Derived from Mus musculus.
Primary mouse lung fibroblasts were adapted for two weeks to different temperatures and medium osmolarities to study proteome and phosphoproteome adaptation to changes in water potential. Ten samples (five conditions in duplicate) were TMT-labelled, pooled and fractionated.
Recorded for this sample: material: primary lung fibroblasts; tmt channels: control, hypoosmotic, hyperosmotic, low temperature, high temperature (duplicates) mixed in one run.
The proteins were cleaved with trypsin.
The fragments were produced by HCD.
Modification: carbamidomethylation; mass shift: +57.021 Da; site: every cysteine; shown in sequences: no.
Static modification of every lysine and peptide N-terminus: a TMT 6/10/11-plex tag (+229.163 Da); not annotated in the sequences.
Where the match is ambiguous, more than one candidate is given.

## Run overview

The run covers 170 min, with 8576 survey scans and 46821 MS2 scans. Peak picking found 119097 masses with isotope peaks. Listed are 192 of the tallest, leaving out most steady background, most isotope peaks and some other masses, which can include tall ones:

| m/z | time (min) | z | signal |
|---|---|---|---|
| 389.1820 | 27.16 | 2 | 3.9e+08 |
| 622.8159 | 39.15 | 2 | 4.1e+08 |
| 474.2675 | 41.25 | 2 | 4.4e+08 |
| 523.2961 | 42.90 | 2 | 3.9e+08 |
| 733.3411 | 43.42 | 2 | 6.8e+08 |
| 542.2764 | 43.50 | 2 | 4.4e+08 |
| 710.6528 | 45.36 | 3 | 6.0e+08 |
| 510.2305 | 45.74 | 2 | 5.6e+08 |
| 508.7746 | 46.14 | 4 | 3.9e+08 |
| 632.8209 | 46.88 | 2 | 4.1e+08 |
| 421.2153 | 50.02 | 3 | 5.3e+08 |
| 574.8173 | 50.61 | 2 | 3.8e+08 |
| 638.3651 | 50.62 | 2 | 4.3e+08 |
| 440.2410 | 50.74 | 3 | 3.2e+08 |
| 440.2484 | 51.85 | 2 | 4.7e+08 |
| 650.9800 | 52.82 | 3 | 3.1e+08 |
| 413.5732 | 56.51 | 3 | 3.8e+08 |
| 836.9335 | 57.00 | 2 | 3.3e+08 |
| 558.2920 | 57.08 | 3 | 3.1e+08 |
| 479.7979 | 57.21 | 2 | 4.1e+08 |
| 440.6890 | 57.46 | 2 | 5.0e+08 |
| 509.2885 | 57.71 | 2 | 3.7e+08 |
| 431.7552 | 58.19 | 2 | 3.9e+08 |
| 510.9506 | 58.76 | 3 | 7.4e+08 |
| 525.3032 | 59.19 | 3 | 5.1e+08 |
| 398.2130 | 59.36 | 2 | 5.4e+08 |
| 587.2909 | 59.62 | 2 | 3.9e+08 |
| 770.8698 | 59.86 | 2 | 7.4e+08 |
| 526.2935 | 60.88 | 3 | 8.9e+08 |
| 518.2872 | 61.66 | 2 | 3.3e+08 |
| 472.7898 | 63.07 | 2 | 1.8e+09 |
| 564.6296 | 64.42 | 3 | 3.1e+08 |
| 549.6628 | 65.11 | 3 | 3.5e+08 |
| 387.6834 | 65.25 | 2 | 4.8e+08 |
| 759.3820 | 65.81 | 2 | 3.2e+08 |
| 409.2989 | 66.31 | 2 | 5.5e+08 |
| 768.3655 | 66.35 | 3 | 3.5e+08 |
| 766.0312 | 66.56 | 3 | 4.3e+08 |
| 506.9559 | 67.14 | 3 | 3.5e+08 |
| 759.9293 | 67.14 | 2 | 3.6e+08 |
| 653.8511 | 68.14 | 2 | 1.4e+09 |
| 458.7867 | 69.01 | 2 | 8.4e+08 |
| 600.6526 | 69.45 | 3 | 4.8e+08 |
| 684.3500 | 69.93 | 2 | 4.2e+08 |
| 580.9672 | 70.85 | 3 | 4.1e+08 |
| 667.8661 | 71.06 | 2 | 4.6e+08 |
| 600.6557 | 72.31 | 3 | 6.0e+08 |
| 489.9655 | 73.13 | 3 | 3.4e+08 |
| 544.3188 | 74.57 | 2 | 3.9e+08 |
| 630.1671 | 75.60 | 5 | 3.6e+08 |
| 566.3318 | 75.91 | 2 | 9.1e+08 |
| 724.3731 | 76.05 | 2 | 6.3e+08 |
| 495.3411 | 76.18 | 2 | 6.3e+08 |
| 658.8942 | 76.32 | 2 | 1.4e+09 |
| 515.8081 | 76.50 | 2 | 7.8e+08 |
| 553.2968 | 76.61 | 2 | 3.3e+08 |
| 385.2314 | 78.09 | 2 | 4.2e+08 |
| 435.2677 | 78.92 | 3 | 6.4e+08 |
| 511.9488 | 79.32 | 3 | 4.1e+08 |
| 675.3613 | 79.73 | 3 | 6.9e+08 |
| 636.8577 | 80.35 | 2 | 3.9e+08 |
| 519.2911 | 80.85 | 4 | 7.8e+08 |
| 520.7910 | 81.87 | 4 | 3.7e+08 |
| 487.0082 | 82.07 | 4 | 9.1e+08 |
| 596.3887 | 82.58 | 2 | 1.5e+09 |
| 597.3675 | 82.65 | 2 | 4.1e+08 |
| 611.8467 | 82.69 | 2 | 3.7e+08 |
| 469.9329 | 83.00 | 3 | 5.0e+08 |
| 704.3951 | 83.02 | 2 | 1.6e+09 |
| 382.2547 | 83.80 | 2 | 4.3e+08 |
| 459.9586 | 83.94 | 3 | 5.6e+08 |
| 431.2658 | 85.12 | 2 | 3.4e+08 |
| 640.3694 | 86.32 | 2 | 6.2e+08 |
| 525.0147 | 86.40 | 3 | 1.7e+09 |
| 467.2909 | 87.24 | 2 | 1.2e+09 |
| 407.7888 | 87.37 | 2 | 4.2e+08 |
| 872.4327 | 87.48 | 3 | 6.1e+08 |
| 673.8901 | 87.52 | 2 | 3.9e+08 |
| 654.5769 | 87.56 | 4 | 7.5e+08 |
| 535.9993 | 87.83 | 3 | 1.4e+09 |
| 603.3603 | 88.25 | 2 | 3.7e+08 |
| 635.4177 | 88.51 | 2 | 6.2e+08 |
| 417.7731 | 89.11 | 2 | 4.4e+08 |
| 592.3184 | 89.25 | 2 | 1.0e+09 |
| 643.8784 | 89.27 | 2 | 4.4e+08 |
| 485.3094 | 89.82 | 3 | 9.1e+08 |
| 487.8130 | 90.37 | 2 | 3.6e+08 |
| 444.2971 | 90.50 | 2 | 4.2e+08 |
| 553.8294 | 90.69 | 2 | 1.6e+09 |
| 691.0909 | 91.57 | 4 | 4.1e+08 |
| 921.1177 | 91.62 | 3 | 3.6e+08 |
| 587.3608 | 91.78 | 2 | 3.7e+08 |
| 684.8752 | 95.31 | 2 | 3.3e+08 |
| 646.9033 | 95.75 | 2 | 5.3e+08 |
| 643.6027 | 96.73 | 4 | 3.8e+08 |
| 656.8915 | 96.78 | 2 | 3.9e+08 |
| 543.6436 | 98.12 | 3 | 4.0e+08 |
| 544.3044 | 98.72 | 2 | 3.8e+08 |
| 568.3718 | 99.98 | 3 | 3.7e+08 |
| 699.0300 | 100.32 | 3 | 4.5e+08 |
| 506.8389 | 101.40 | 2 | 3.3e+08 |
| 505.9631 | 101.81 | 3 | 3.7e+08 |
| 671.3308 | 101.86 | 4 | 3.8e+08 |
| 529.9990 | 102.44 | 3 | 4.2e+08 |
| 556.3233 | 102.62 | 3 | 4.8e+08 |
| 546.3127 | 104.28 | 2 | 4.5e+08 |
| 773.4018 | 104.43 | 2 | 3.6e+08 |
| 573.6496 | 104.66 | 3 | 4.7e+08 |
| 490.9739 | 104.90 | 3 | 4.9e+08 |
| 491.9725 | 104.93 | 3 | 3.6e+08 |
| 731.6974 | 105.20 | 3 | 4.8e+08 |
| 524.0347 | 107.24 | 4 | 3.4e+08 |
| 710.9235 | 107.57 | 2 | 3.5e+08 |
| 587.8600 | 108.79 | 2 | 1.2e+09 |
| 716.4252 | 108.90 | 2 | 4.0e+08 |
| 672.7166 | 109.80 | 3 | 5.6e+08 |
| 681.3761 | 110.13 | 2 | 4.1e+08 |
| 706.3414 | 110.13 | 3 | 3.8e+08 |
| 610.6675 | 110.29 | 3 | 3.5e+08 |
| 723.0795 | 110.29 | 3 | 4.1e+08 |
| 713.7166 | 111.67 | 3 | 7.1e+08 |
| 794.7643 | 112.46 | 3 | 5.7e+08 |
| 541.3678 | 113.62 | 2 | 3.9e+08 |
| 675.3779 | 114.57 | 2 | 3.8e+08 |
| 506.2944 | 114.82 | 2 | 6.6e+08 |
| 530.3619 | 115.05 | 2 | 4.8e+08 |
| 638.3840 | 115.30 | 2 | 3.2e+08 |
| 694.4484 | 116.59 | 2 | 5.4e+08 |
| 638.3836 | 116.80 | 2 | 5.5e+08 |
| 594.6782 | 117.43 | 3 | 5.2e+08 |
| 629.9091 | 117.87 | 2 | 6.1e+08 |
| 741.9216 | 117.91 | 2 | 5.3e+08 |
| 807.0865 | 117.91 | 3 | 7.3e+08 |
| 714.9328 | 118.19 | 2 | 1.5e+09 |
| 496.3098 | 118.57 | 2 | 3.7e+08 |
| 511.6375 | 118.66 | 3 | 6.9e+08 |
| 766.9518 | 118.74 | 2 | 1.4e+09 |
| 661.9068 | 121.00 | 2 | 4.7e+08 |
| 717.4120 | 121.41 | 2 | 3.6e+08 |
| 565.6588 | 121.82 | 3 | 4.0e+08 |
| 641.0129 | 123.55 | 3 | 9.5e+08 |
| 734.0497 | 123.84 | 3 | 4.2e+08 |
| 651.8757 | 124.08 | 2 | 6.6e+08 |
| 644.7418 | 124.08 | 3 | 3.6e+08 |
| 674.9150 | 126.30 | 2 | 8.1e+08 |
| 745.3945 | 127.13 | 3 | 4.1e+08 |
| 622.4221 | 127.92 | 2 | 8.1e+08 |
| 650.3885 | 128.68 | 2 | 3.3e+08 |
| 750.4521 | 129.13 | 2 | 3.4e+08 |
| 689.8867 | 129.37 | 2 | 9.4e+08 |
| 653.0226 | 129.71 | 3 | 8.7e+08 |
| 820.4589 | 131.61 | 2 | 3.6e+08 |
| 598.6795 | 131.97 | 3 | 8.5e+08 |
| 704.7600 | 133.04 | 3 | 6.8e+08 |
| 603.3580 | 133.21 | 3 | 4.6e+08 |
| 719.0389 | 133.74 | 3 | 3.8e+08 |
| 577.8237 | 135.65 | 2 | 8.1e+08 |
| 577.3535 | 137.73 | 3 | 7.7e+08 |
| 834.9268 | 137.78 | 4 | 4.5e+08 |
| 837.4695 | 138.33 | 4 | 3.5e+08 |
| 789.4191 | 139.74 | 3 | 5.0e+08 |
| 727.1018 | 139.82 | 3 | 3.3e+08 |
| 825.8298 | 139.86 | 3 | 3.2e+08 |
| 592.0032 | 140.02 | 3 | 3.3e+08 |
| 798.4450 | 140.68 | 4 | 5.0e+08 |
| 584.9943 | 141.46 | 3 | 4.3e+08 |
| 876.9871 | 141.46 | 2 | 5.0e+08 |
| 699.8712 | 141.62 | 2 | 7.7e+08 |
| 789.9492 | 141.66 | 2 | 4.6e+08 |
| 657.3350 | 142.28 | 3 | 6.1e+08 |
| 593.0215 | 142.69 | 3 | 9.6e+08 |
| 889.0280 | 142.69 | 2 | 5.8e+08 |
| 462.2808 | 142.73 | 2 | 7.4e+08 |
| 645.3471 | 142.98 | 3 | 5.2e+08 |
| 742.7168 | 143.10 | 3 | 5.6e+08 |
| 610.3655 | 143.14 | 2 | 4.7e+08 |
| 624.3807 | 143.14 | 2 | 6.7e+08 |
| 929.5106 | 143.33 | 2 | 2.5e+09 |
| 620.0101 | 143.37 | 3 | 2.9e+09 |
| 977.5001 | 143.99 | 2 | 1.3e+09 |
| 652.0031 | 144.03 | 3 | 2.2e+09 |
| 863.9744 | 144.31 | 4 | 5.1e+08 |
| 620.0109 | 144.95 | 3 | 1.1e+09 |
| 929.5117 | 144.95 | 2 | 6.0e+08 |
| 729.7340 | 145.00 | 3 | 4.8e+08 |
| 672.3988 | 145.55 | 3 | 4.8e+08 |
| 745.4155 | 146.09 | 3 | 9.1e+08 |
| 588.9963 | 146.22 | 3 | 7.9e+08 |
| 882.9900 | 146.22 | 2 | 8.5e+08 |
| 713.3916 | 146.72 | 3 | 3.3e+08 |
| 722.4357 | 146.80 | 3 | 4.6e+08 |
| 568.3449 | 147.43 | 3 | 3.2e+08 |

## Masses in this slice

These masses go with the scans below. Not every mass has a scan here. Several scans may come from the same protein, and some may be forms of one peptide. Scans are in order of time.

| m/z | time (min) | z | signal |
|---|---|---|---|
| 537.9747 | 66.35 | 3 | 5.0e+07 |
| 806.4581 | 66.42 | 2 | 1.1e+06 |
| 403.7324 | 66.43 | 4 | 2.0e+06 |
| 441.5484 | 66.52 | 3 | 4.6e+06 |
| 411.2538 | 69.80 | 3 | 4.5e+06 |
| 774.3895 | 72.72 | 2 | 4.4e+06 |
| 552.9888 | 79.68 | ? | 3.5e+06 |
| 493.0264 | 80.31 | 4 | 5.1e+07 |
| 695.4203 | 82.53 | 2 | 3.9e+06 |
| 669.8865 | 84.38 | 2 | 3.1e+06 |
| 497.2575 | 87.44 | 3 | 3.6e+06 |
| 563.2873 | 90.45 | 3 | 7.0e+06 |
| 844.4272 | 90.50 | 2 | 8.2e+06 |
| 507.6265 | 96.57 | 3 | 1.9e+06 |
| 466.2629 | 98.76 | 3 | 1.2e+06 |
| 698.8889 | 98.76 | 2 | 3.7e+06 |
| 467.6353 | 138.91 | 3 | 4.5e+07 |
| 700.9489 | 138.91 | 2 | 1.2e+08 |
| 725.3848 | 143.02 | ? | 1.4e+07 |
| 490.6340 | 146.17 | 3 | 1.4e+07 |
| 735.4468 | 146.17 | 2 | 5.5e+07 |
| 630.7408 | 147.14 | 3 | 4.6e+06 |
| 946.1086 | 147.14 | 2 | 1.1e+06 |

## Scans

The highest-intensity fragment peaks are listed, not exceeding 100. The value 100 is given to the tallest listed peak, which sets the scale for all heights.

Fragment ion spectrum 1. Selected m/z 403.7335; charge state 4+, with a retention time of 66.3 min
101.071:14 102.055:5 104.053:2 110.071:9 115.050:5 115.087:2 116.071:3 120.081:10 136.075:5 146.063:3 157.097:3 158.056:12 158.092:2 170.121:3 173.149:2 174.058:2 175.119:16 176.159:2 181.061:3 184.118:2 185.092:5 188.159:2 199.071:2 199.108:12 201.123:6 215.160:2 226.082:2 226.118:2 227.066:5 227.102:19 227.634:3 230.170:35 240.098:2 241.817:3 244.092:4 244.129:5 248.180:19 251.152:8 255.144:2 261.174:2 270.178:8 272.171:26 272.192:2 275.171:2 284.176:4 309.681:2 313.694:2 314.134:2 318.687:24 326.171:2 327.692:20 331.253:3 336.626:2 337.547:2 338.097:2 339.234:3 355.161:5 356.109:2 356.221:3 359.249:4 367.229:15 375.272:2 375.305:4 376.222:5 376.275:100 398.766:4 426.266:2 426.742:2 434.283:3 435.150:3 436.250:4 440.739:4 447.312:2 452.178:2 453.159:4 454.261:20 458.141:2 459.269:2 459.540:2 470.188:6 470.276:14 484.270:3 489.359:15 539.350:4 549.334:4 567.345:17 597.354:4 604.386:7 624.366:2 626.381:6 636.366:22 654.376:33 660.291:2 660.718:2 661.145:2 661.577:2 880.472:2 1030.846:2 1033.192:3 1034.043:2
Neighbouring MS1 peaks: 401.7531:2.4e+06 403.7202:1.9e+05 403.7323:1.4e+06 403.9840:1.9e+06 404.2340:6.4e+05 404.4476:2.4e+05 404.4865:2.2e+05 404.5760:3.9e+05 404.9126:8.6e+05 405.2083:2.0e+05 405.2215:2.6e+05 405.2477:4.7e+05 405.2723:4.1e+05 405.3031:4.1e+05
Interpretation: HSLSPEQDIK
Confidence: 0.99
Peaks accounted for:
101.071: imm Q
102.055: imm E
110.071: imm H
157.097: int SP-CO
184.118: b1²⁺
185.092: int SP
199.108: int PE-CO
201.123: int SL
227.102: int PE
227.634: b2²⁺
230.170: tag ion
244.092: int QD
275.171: b3-H2O²⁺
284.176: b3²⁺
314.134: int SPE
318.687: b4-H2O²⁺
327.692: b4²⁺
339.234: a1
355.161: int PEQ
359.249: y1-NH3
367.229: b1
376.222: b5²⁺
376.275: y1
426.266: a2
436.250: b2-H2O
440.739: b6²⁺
454.261: b2
470.188: int PEQD
489.359: y2
539.350: a3
549.334: b3-H2O
567.345: b3
604.386: y3
626.381: a4
636.366: b4-H2O
654.376: b4
880.472: b6

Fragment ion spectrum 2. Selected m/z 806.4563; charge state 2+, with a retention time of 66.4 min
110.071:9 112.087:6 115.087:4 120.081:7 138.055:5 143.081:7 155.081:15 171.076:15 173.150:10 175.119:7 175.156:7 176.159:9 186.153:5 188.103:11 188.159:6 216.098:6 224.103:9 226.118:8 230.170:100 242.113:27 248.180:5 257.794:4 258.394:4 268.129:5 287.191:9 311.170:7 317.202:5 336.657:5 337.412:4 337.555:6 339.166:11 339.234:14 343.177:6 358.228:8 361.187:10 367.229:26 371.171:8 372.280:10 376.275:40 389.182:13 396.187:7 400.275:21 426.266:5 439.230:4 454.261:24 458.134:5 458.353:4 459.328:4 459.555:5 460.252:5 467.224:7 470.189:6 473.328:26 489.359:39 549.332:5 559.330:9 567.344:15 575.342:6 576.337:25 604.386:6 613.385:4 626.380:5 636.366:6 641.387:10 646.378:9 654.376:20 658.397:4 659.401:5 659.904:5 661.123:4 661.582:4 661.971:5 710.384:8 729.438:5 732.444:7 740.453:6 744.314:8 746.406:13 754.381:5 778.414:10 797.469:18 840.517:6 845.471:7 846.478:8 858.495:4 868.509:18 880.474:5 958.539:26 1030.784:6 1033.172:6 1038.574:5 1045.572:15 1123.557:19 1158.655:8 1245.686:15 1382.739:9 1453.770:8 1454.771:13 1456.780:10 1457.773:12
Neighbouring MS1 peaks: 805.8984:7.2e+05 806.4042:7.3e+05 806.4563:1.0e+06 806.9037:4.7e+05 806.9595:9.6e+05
The same neutral mass as scan 1, at another charge and at about the same time. The peaks in common include that scan's b1, b2, b3, b4, b6, y1, y2 and y3.
Interpretation: HSLSPEQDIK
Confidence: 0.99
Peaks accounted for:
110.071: imm H
230.170: tag ion
339.234: a1
367.229: b1
376.275: y1
426.266: a2
454.261: b2
470.189: int PEQD
489.359: y2
549.332: b3-H2O
567.344: b3
604.386: y3
626.380: a4
636.366: b4-H2O
654.376: b4
732.444: y4
880.474: b6
958.539: y6
1045.572: y7
1123.557: b8
1158.655: y8
1245.686: y9

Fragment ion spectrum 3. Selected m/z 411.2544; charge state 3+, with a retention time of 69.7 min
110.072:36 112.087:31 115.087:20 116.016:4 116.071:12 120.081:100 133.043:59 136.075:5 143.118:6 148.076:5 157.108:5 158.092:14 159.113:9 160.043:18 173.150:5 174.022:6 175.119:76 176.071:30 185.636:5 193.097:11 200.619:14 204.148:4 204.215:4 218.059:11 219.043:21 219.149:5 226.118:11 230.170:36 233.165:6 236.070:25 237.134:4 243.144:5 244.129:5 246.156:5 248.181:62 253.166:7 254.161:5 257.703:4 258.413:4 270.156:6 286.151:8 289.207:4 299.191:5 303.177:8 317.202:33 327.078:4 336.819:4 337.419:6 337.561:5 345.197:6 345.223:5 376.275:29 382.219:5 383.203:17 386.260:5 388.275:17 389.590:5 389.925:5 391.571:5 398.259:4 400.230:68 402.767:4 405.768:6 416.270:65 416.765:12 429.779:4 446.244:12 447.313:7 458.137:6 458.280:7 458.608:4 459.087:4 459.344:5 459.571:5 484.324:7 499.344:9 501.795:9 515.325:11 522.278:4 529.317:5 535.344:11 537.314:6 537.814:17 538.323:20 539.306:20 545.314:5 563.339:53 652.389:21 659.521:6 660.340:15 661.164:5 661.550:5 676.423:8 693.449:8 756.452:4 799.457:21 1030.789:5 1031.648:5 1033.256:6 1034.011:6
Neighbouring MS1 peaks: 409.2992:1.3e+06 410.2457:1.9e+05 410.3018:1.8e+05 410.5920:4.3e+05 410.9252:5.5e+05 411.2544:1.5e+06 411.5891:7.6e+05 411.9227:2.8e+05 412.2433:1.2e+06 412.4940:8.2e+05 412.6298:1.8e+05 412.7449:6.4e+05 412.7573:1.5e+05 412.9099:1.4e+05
Interpretation: SVFLRPQR
Confidence: 0.99
Peaks accounted for:
112.087: imm R-NH3
120.081: imm F
157.108: y1-H2O
158.092: y1-NH3
175.119: y1
200.619: y3²⁺
226.118: int PQ
230.170: tag ion
254.161: int RP
270.156: y4-NH3²⁺
286.151: y2-NH3
289.207: a1
303.177: y2
317.202: b1
382.219: y3-H2O
383.203: y3-NH3
388.275: a2
398.259: b2-H2O
400.230: y3
416.270: b2
416.765: b5²⁺
458.280: y7²⁺
529.317: b7²⁺
535.344: a3
538.323: y4-H2O
539.306: y4-NH3
563.339: b3
652.389: y5-NH3
676.423: b4
799.457: y6-NH3

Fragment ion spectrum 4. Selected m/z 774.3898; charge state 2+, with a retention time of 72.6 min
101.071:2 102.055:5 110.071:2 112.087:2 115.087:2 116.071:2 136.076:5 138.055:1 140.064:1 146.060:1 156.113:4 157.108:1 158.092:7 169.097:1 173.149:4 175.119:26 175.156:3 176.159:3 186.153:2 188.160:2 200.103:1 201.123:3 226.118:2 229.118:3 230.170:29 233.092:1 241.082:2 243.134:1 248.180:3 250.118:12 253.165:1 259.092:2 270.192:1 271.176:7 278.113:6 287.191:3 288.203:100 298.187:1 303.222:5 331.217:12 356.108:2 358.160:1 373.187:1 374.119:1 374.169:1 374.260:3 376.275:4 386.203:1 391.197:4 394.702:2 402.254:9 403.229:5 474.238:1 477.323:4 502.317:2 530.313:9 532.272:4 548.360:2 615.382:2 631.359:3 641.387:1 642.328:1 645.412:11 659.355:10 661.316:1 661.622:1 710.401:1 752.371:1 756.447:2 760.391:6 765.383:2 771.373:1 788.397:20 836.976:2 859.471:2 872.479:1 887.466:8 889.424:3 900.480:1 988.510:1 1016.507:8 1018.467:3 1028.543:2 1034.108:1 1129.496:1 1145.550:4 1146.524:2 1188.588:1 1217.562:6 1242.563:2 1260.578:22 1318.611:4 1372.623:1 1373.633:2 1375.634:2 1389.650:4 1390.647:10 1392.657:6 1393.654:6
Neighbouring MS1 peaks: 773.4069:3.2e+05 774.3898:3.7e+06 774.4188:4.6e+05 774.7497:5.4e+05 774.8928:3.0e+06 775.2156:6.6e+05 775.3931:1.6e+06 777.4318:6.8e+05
Interpretation: TAQEEVEEDLR
Confidence: 0.99
Peaks accounted for:
101.071: imm Q
102.055: imm E
112.087: imm R-NH3
157.108: y1-H2O
158.092: y1-NH3
175.119: y1
200.103: int AQ
201.123: int EV-CO
229.118: int EV
230.170: tag ion
241.082: int EE-H2O
259.092: int EE
270.192: y2-H2O
271.176: y2-NH3
288.203: y2
303.222: a1
331.217: b1
356.108: int EED-H2O
358.160: int EEV
374.119: int EED
374.260: a2
386.203: y3-NH3
402.254: b2
403.229: y3
502.317: a3
530.313: b3
532.272: y4
631.359: a4
642.328: b4-NH3
659.355: b4
661.316: y5
765.383: parent-H2O²⁺
771.373: b5-NH3
788.397: b5
859.471: a6
887.466: b6
889.424: y7
988.510: a7
1016.507: b7
1018.467: y8
1129.496: y9-NH3
1145.550: b8
1146.524: y9
1217.562: y10
1242.563: b9-H2O
1260.578: b9

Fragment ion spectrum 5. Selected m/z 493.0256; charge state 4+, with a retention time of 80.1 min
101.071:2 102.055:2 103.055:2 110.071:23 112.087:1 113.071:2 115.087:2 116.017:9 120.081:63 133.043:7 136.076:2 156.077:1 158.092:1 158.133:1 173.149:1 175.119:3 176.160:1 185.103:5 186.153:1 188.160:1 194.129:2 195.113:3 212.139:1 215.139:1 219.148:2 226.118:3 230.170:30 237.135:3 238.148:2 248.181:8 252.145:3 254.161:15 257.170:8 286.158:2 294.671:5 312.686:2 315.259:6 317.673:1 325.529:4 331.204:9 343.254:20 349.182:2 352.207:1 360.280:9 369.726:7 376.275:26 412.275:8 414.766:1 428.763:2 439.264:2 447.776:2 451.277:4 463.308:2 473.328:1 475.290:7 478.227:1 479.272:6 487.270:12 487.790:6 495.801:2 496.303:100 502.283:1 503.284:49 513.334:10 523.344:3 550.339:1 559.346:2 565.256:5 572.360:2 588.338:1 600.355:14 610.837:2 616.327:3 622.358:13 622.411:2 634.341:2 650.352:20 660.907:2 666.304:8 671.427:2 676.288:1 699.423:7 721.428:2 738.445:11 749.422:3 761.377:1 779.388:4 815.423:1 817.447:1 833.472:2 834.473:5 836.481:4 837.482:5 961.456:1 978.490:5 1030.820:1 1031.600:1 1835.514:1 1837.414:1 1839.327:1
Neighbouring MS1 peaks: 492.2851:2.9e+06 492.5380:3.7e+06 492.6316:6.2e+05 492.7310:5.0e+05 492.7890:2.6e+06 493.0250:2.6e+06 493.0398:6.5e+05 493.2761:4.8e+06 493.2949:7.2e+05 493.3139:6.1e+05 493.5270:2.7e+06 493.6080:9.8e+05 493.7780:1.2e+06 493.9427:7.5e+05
Interpretation: ICFVNDPRPQHK
Confidence: 0.99
Peaks accounted for:
101.071: imm Q
110.071: imm H
112.087: imm R-NH3
120.081: imm F
133.043: imm C(cam)
226.118: int PQ
230.170: tag ion
254.161: int PR
257.170: y2²⁺
312.686: y3-NH3²⁺
315.259: a1
331.204: y6³⁺
343.254: b1
369.726: y4²⁺
376.275: y1
439.264: y5-NH3²⁺
447.776: y5²⁺
475.290: a2
479.272: int PRPQ
487.790: y6-NH3²⁺
496.303: y6²⁺
503.284: b2
513.334: y2
610.837: y8²⁺
616.327: b8²⁺
622.358: a3
650.352: b3
721.428: a4
738.445: y4
749.422: b4
961.456: b6-NH3
978.490: b6

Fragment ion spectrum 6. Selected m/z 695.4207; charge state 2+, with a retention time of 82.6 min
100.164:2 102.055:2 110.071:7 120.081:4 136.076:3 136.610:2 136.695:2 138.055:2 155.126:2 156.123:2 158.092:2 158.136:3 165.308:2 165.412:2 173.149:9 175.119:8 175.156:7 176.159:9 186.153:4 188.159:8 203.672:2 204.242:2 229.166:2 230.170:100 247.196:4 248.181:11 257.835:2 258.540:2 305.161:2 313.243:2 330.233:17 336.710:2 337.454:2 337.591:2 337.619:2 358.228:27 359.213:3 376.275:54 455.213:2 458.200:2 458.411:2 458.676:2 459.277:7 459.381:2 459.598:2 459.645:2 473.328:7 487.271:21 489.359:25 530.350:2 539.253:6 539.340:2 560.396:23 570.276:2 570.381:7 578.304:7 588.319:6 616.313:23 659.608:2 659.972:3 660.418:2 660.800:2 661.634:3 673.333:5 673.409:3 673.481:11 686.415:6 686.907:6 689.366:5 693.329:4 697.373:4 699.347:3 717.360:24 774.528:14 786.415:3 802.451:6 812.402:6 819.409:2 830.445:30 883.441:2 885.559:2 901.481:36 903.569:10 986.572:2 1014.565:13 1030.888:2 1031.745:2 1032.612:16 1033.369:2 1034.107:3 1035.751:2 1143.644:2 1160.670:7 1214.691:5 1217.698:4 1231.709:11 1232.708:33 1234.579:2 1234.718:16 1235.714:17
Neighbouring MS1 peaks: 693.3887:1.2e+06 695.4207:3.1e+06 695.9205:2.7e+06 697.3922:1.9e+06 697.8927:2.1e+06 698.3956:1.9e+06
Interpretation: QEETLALK
Confidence: 0.99
Peaks accounted for:
102.055: imm E
230.170: tag ion
330.233: a1
358.228: b1
376.275: y1
459.277: a2
487.271: b2
489.359: y2
560.396: y3
588.319: a3
616.313: b3
673.481: y4
686.415: parent-H2O²⁺
686.907: parent-NH3²⁺
689.366: a4
699.347: b4-H2O
717.360: b4
774.528: y5
802.451: a5
830.445: b5
885.559: y6-H2O
901.481: b6
903.569: y6
986.572: a7
1014.565: b7
1032.612: y7

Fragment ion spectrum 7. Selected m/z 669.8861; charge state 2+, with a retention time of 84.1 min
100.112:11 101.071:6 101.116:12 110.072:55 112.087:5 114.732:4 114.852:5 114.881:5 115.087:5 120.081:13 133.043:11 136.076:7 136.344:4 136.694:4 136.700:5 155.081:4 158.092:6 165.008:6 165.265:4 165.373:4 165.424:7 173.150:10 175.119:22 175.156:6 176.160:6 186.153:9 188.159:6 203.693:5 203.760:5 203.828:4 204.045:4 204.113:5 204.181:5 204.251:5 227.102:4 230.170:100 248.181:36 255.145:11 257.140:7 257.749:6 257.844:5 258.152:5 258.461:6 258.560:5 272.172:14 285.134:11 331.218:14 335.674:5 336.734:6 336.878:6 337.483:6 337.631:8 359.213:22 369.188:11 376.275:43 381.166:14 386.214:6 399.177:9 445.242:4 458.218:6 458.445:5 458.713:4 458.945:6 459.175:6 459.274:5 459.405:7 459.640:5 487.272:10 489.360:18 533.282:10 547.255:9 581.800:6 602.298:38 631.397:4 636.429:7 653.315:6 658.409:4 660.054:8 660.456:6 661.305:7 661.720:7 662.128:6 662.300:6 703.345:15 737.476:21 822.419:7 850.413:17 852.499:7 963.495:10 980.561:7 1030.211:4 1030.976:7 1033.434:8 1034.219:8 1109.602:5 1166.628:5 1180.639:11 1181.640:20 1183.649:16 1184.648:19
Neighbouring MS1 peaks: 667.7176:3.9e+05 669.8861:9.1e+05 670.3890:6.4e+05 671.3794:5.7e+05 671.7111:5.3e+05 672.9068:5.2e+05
Interpretation: EQDTFLK
Confidence: 0.99
Peaks accounted for:
101.071: imm Q
120.081: imm F
230.170: tag ion
331.218: a1
359.213: b1
376.275: y1
459.274: a2
487.272: b2
489.360: y2
602.298: b3
636.429: y3
703.345: b4
737.476: y4
822.419: a5
850.413: b5
852.499: y5
963.495: b6
980.561: y6

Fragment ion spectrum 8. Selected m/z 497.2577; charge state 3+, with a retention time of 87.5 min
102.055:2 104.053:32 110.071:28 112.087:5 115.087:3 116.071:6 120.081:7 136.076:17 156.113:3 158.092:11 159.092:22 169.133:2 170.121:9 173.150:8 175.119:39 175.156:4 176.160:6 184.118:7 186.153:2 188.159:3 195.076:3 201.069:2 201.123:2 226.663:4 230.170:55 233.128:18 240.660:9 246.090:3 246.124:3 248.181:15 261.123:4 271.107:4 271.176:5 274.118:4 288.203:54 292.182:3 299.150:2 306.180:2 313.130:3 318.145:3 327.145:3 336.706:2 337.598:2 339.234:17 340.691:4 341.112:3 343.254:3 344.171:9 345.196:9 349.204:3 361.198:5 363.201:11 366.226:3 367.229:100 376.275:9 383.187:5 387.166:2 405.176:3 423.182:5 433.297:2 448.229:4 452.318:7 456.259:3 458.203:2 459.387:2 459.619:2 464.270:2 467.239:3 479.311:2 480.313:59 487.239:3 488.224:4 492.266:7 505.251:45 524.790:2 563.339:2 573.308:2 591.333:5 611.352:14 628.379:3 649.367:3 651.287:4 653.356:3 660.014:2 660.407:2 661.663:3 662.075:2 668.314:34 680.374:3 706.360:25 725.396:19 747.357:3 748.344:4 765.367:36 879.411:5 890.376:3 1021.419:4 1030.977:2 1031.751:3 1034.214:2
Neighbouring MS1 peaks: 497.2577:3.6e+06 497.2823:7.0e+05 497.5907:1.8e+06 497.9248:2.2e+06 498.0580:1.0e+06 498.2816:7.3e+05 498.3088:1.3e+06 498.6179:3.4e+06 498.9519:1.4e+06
Interpretation: HLMNPYGSWR
Confidence: 0.99
Peaks accounted for:
104.053: imm M
110.071: imm H
112.087: imm R-NH3
136.076: imm Y
158.092: y1-NH3
159.092: imm W
175.119: y1
184.118: b1²⁺
230.170: tag ion
233.128: int PY-CO
240.660: b2²⁺
246.090: int MN
246.124: int SW-CO
261.123: int PY
274.118: int SW
306.180: b3²⁺
318.145: int PYG
339.234: a1
344.171: y2-NH3
361.198: y2
363.201: b4²⁺
367.229: b1
383.187: y6²⁺
405.176: int PYGS
448.229: y3
452.318: a2
480.313: b2
487.239: y4-H2O
488.224: y4-NH3
505.251: y4
611.352: b3
651.287: y5-NH3
668.314: y5
725.396: b4
747.357: y6-H2O
748.344: y6-NH3
765.367: y6
879.411: y7

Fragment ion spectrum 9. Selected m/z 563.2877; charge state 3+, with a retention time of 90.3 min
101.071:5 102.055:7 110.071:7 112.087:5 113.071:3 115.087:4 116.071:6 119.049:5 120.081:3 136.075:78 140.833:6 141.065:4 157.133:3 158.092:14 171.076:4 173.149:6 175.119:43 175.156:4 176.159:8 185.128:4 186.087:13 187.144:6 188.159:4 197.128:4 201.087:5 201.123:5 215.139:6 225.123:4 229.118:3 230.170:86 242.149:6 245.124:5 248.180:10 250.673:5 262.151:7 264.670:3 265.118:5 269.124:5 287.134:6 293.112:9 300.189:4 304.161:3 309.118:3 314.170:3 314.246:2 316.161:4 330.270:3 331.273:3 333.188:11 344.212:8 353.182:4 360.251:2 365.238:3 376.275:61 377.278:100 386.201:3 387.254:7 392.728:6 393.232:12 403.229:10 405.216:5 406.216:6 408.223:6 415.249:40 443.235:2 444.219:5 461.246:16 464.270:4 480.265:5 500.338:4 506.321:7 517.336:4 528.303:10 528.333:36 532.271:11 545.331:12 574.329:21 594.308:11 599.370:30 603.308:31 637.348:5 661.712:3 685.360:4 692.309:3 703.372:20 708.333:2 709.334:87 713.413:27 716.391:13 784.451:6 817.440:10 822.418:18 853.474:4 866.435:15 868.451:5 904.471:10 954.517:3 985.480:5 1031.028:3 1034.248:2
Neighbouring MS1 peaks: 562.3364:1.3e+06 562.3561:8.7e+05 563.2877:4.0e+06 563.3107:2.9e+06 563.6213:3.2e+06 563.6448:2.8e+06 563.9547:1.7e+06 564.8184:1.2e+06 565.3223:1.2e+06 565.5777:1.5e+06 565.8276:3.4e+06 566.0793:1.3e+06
Interpretation: YSNDLYELQASR
Confidence: 0.99
Peaks accounted for:
101.071: imm Q
102.055: imm E
112.087: imm R-NH3
136.075: imm Y
158.092: y1-NH3
175.119: y1
230.170: tag ion
245.124: y2-NH3
262.151: y2
269.124: int QAS-H2O
287.134: int QAS
316.161: y3-NH3
333.188: y3
365.238: a1
393.232: b1
443.235: y4-H2O
444.219: y4-NH3
461.246: y4
480.265: b2
574.329: y5
594.308: b3
685.360: y6-H2O
692.309: b4-NH3
703.372: y6
709.334: b4
822.418: b5
866.435: y7
985.480: b6
Probably mixed in: NAIANASTLAEVER (3+), giving y2 304.161, y3 403.229, b2 415.249, b3 528.333, y4 532.271, b4 599.370, y5 603.308, b5 713.413, y6 716.391, b6 784.451, y7 817.440, y8 904.471

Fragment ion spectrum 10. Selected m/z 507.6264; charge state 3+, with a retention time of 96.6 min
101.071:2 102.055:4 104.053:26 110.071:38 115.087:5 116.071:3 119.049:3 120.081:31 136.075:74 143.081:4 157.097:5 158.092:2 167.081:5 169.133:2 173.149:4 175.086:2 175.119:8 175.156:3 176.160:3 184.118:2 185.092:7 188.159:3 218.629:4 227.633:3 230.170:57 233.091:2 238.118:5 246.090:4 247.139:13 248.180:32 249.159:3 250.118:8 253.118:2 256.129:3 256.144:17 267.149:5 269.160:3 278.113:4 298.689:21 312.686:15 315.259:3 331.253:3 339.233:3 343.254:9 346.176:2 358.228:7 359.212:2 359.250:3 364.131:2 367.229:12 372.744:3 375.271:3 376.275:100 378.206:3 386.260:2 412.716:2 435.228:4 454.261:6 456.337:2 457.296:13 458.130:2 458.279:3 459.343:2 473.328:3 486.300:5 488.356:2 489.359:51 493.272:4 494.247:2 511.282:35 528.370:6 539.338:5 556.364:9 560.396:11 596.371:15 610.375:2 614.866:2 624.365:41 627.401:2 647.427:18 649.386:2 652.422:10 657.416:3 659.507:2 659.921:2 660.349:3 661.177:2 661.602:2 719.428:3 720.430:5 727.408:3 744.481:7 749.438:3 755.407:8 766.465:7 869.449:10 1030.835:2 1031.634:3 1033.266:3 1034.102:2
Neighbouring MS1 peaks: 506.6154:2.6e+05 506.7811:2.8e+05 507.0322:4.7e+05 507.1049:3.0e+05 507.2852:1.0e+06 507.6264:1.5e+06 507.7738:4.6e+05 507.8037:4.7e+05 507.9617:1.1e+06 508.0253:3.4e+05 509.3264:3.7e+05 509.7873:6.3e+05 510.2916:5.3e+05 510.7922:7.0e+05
Interpretation: HSGLMNYIK
Confidence: 0.99
Peaks accounted for:
104.053: imm M
110.071: imm H
136.075: imm Y
184.118: b1²⁺
218.629: b2-H2O²⁺
227.633: b2²⁺
230.170: tag ion
246.090: int MN
247.139: b3-H2O²⁺
250.118: int NY-CO
256.144: b3²⁺
278.113: int NY
312.686: b4²⁺
339.233: a1
359.250: y1-NH3
367.229: b1
376.275: y1
378.206: b5²⁺
435.228: b6²⁺
454.261: b2
489.359: y2
493.272: b3-H2O
511.282: b3
596.371: a4
624.365: b4
652.422: y3
727.408: a5
749.438: y4-NH3
755.407: b5
766.465: y4
869.449: b6

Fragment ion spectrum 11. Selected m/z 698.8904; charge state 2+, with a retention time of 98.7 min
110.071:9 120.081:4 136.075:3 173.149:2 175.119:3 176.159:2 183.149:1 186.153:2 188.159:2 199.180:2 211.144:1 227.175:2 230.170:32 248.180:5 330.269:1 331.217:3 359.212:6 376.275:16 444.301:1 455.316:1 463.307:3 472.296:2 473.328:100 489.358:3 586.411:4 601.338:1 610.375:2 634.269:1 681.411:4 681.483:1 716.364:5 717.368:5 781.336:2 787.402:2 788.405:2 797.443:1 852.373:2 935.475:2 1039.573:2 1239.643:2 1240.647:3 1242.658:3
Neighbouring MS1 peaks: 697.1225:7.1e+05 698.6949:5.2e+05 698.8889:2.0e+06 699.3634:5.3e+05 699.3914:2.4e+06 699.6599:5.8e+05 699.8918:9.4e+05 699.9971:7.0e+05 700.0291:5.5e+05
Interpretation: ELEDAFSK
Confidence: 0.99
Peaks accounted for:
120.081: imm F
230.170: tag ion
331.217: a1
359.212: b1
376.275: y1
444.301: a2
463.307: y2
472.296: b2
601.338: b3
610.375: y3
681.411: y4
716.364: b4
787.402: b5

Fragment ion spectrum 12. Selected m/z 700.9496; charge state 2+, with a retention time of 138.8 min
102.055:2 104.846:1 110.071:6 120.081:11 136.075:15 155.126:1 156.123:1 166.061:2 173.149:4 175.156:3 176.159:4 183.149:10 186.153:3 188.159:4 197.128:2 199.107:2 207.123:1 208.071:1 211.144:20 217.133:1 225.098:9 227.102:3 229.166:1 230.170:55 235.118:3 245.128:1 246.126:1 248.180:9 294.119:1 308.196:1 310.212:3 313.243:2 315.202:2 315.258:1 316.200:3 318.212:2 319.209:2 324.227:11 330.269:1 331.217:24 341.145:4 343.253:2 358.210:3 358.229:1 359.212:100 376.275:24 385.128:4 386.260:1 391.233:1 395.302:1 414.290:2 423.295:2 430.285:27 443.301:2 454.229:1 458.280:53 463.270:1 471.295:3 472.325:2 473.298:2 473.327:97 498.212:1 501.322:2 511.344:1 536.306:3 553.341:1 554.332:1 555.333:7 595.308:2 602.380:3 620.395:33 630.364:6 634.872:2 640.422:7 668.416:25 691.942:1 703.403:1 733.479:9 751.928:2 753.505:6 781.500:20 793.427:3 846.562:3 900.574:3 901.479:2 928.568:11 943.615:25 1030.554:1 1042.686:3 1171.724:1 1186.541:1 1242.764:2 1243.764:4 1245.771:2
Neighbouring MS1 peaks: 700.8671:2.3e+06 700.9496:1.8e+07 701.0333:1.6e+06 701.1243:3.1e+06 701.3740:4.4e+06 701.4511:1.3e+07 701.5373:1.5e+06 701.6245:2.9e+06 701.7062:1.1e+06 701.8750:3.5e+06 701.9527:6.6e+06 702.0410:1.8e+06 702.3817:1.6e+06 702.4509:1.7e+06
Interpretation: EVPLIFPK
Confidence: 0.99
Peaks accounted for:
102.055: imm E
120.081: imm F
183.149: int PL-CO
197.128: int VP
211.144: int PL
217.133: int FP-CO
230.170: tag ion
245.128: int FP
310.212: int VPL
324.227: int PLI
331.217: a1
358.210: int IFP
359.212: b1
376.275: y1
423.295: int VPLI
430.285: a2
458.280: b2
471.295: int PLIF
473.327: y2
555.333: b3
602.380: y3-H2O
620.395: y3
640.422: a4
668.416: b4
691.942: parent-H2O²⁺
733.479: y4
753.505: a5
781.500: b5
846.562: y5
900.574: a6
928.568: b6
943.615: y6
1042.686: y7

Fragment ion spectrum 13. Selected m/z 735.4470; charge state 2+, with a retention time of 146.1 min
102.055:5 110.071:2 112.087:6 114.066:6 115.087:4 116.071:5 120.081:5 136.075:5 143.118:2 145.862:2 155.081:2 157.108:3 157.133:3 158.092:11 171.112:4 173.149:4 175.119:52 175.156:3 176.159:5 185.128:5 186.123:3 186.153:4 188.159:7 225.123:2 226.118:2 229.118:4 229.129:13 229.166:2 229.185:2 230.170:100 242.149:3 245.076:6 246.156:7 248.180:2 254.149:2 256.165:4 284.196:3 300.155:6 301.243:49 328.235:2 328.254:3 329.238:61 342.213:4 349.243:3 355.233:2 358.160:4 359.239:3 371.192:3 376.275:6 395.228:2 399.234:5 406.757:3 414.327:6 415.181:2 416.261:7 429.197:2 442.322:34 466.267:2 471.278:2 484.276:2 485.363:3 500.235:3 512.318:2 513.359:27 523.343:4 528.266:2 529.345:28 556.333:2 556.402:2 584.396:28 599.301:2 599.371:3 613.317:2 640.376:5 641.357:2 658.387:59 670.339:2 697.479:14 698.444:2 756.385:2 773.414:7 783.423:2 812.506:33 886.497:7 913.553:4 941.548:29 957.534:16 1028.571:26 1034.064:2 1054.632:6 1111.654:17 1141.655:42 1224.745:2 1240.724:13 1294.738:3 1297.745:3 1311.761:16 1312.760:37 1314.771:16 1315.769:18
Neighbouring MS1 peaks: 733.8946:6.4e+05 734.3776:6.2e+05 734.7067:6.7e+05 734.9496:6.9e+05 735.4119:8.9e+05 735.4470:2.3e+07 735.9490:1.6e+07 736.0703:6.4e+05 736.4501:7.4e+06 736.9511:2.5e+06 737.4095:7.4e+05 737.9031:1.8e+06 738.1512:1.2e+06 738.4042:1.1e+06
Interpretation: VLAALDELGLAR
Confidence: 0.99
Peaks accounted for:
102.055: imm E
112.087: imm R-NH3
143.118: int LG-CO
157.108: y1-H2O
157.133: int LA-CO
158.092: y1-NH3
171.112: int LG
175.119: y1
185.128: int LA
229.118: int LD
229.129: y2-NH3
230.170: tag ion
242.149: int GLA
245.076: int DE
246.156: y2
256.165: int LAA
284.196: int LGL
300.155: int ALD
301.243: a1
329.238: b1
342.213: y3-NH3
355.233: int LGLA
358.160: int LDE
359.239: y3
371.192: int AALD
399.234: y4-NH3
414.327: a2
415.181: int DELG
416.261: y4
429.197: int ALDE
442.322: b2
485.363: a3
512.318: y5-NH3
513.359: b3
529.345: y5
556.402: a4
584.396: b4
640.376: y6-H2O
641.357: y6-NH3
658.387: y6
697.479: b5
756.385: y7-NH3
773.414: y7
812.506: b6
886.497: y8
913.553: a7
941.548: b7
957.534: y9
1028.571: y10
1054.632: b8
1111.654: b9
1141.655: y11
1224.745: b10

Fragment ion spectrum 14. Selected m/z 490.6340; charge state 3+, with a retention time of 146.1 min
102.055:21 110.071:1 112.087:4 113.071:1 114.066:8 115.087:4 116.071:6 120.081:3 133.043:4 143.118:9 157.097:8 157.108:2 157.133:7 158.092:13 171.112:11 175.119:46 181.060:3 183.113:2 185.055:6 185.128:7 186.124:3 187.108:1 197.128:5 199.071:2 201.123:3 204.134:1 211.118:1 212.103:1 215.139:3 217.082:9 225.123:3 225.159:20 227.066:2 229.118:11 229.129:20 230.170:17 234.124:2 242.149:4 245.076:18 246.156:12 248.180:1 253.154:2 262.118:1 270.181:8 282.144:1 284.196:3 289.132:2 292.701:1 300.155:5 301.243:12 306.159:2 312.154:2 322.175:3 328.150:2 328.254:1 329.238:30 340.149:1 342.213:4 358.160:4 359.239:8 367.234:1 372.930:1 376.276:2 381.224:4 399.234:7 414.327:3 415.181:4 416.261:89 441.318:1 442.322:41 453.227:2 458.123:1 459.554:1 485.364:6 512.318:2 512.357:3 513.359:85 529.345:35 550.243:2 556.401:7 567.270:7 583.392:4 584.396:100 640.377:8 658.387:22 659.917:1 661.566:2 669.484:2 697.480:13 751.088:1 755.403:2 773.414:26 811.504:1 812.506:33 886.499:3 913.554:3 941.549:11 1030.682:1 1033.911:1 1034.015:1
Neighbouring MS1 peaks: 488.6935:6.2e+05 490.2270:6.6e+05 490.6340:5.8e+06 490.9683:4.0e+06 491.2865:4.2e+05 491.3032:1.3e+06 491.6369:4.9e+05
Same neutral mass as scan 13, at another charge and at about the same time. Recurring here: that scan's y1, y2, y3, y4, y5, y6, y7 and y8.
Interpretation: VLAALDELGLAR
Confidence: 0.99
Peaks accounted for:
102.055: imm E
112.087: imm R-NH3
143.118: int LG-CO
157.108: y1-H2O
157.133: int LA-CO
158.092: y1-NH3
171.112: int LG
175.119: y1
185.128: int LA
201.123: int LD-CO
217.082: int DE-CO
227.066: int DE-H2O
229.118: int LD
229.129: y2-NH3
230.170: tag ion
242.149: int GLA
245.076: int DE
246.156: y2
284.196: int LGL
300.155: int ALD
301.243: a1
329.238: b1
340.149: int LDE-H2O
342.213: y3-NH3
358.160: int LDE
359.239: y3
381.224: y11³⁺
399.234: y4-NH3
414.327: a2
415.181: int DELG
416.261: y4
442.322: b2
485.364: a3
512.318: y5-NH3
513.359: b3
529.345: y5
556.401: a4
584.396: b4
640.377: y6-H2O
658.387: y6
669.484: a5
697.480: b5
755.403: y7-H2O
773.414: y7
812.506: b6
886.499: y8
913.554: a7
941.549: b7

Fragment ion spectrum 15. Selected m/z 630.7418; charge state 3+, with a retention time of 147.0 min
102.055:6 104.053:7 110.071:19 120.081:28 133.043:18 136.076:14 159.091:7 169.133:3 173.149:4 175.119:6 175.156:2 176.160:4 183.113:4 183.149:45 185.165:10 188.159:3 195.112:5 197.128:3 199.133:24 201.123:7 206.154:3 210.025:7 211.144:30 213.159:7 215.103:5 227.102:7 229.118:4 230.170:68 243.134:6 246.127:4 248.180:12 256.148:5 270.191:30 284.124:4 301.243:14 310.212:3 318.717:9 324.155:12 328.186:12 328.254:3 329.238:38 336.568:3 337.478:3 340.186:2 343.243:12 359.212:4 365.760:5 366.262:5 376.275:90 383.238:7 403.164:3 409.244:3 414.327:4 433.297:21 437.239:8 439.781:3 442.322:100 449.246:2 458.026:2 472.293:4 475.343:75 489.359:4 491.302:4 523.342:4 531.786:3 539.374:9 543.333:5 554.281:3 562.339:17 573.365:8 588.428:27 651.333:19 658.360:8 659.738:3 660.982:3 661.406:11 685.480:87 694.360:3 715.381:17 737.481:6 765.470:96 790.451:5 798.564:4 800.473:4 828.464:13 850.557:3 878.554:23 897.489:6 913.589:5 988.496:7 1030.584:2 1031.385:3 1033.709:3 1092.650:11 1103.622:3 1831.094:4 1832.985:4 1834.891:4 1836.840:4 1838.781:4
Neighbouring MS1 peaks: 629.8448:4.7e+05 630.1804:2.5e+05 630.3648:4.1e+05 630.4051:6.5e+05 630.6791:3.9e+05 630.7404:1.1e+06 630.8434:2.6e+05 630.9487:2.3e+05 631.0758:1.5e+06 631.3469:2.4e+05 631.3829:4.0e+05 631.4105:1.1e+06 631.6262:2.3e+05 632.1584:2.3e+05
Interpretation: VLPPELVDLPLVK
Confidence: 0.99
Peaks accounted for:
102.055: imm E
183.149: int LP-CO
185.165: int LV-CO
195.112: int PP
201.123: int DL-CO
211.144: int LP
213.159: int LV
215.103: int VD
227.102: int PE
229.118: int DL
230.170: tag ion
243.134: int EL
301.243: a1
310.212: int PLV
324.155: int PPE
328.186: int LVD
329.238: b1
340.186: int PEL
343.243: y4²⁺
376.275: y1
414.327: a2
437.239: int LPPE
442.322: b2
475.343: y2
539.374: b3
554.281: int PELVD
588.428: y3
651.333: int PPELVD
685.480: y4
765.470: b5
798.564: y5
850.557: a6
878.554: b6
913.589: y6
1092.650: b8

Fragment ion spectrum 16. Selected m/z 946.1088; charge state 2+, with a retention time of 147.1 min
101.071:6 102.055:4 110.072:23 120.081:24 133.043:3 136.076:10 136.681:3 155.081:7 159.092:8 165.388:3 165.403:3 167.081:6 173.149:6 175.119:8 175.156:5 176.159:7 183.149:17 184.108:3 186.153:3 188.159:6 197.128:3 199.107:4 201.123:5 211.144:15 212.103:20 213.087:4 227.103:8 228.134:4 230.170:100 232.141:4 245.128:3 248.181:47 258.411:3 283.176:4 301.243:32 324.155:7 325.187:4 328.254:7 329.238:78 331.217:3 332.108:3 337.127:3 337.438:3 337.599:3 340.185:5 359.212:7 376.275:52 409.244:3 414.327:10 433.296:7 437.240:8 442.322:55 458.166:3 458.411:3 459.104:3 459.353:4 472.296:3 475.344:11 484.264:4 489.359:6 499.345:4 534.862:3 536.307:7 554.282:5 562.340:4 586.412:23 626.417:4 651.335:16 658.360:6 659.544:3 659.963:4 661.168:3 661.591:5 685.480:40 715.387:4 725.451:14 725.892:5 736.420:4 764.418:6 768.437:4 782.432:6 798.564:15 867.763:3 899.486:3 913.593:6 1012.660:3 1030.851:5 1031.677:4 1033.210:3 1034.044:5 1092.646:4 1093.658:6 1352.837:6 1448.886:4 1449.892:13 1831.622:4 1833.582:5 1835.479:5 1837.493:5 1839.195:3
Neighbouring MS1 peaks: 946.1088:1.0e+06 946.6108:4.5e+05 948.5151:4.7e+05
Interpretation: VLPPELVDLPLVK at M+1
Confidence: 0.99
Peaks accounted for:
102.055: imm E
230.170: tag ion
301.243: a1
324.155: int PPE
329.238: b1
340.185: int PEL
376.275: y1
414.327: a2
437.240: int LPPE
442.322: b2
475.344: y2
536.307: int PPELV
554.282: int PELVD
651.335: int PPELVD
685.480: y4
798.564: y5
913.593: y6
1012.660: y7
1092.646: b8
1093.658: b8 isotope
1448.886: y11
1449.892: y11 isotope

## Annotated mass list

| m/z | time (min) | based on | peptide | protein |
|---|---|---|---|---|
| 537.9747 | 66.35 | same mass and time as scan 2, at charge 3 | HSLSPEQDIK | Acot9 (or a close relative) |
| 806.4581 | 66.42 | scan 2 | HSLSPEQDIK | Acot9 (or a close relative) |
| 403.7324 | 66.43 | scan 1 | HSLSPEQDIK | Acot9 (or a close relative) |
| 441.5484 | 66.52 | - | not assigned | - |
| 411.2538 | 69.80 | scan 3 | SVFLRPQR | Lrch1 |
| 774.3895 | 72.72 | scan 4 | TAQEEVEEDLR | Dhx57 |
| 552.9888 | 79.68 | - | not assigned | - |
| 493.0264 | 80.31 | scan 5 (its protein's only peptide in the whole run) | ICFVNDPRPQHK | Blmh (rests on one peptide) |
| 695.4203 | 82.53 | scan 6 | QEETLALK | Dhx57 |
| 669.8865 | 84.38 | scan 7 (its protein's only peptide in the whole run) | EQDTFLK | Lmtk2 (rests on one peptide) |
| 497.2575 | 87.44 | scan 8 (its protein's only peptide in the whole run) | HLMNPYGSWR | Mrpl45 (rests on one peptide) |
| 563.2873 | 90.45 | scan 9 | YSNDLYELQASR | Hcfc1 |
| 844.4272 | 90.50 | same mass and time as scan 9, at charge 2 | YSNDLYELQASR | Hcfc1 |
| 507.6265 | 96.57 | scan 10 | HSGLMNYIK | Lrch1 |
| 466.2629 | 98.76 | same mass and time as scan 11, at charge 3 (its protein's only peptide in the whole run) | ELEDAFSK | Rnf146 (rests on one peptide) |
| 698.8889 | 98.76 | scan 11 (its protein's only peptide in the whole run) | ELEDAFSK | Rnf146 (rests on one peptide) |
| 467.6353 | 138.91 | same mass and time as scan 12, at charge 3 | EVPLIFPK | Acot9 (or a close relative) |
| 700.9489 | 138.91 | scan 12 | EVPLIFPK | Acot9 (or a close relative) |
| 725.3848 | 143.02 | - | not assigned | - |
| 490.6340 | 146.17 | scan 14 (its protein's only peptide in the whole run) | VLAALDELGLAR | Sts (rests on one peptide) |
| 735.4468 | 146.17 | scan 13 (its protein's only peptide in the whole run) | VLAALDELGLAR | Sts (rests on one peptide) |
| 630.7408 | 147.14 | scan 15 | VLPPELVDLPLVK | Lrch1 |
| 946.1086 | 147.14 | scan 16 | VLPPELVDLPLVK at M+1 | Lrch1 |

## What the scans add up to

- Scans 1, 2 and 12: 2 peptides of Acyl-coenzyme A thioesterase 9, mitochondrial (Acot9, Q9R0X4). These scans cover residues 156-165 and 400-407 of its 439 residues. Each could also come from a close relative.
- Scans 3, 10, 15 and 16: 3 peptides of Calponin-homology (CH) domain-containing protein (Lrch1, Q3UP01). These scans cover residues 287-299, 466-474 and 609-616 of its 754 residues.
- Scans 4 and 6: 2 peptides of Putative ATP-dependent RNA helicase DHX57 (Dhx57, Q6P5D3). These scans cover residues 249-256 and 769-779 of its 1388 residues.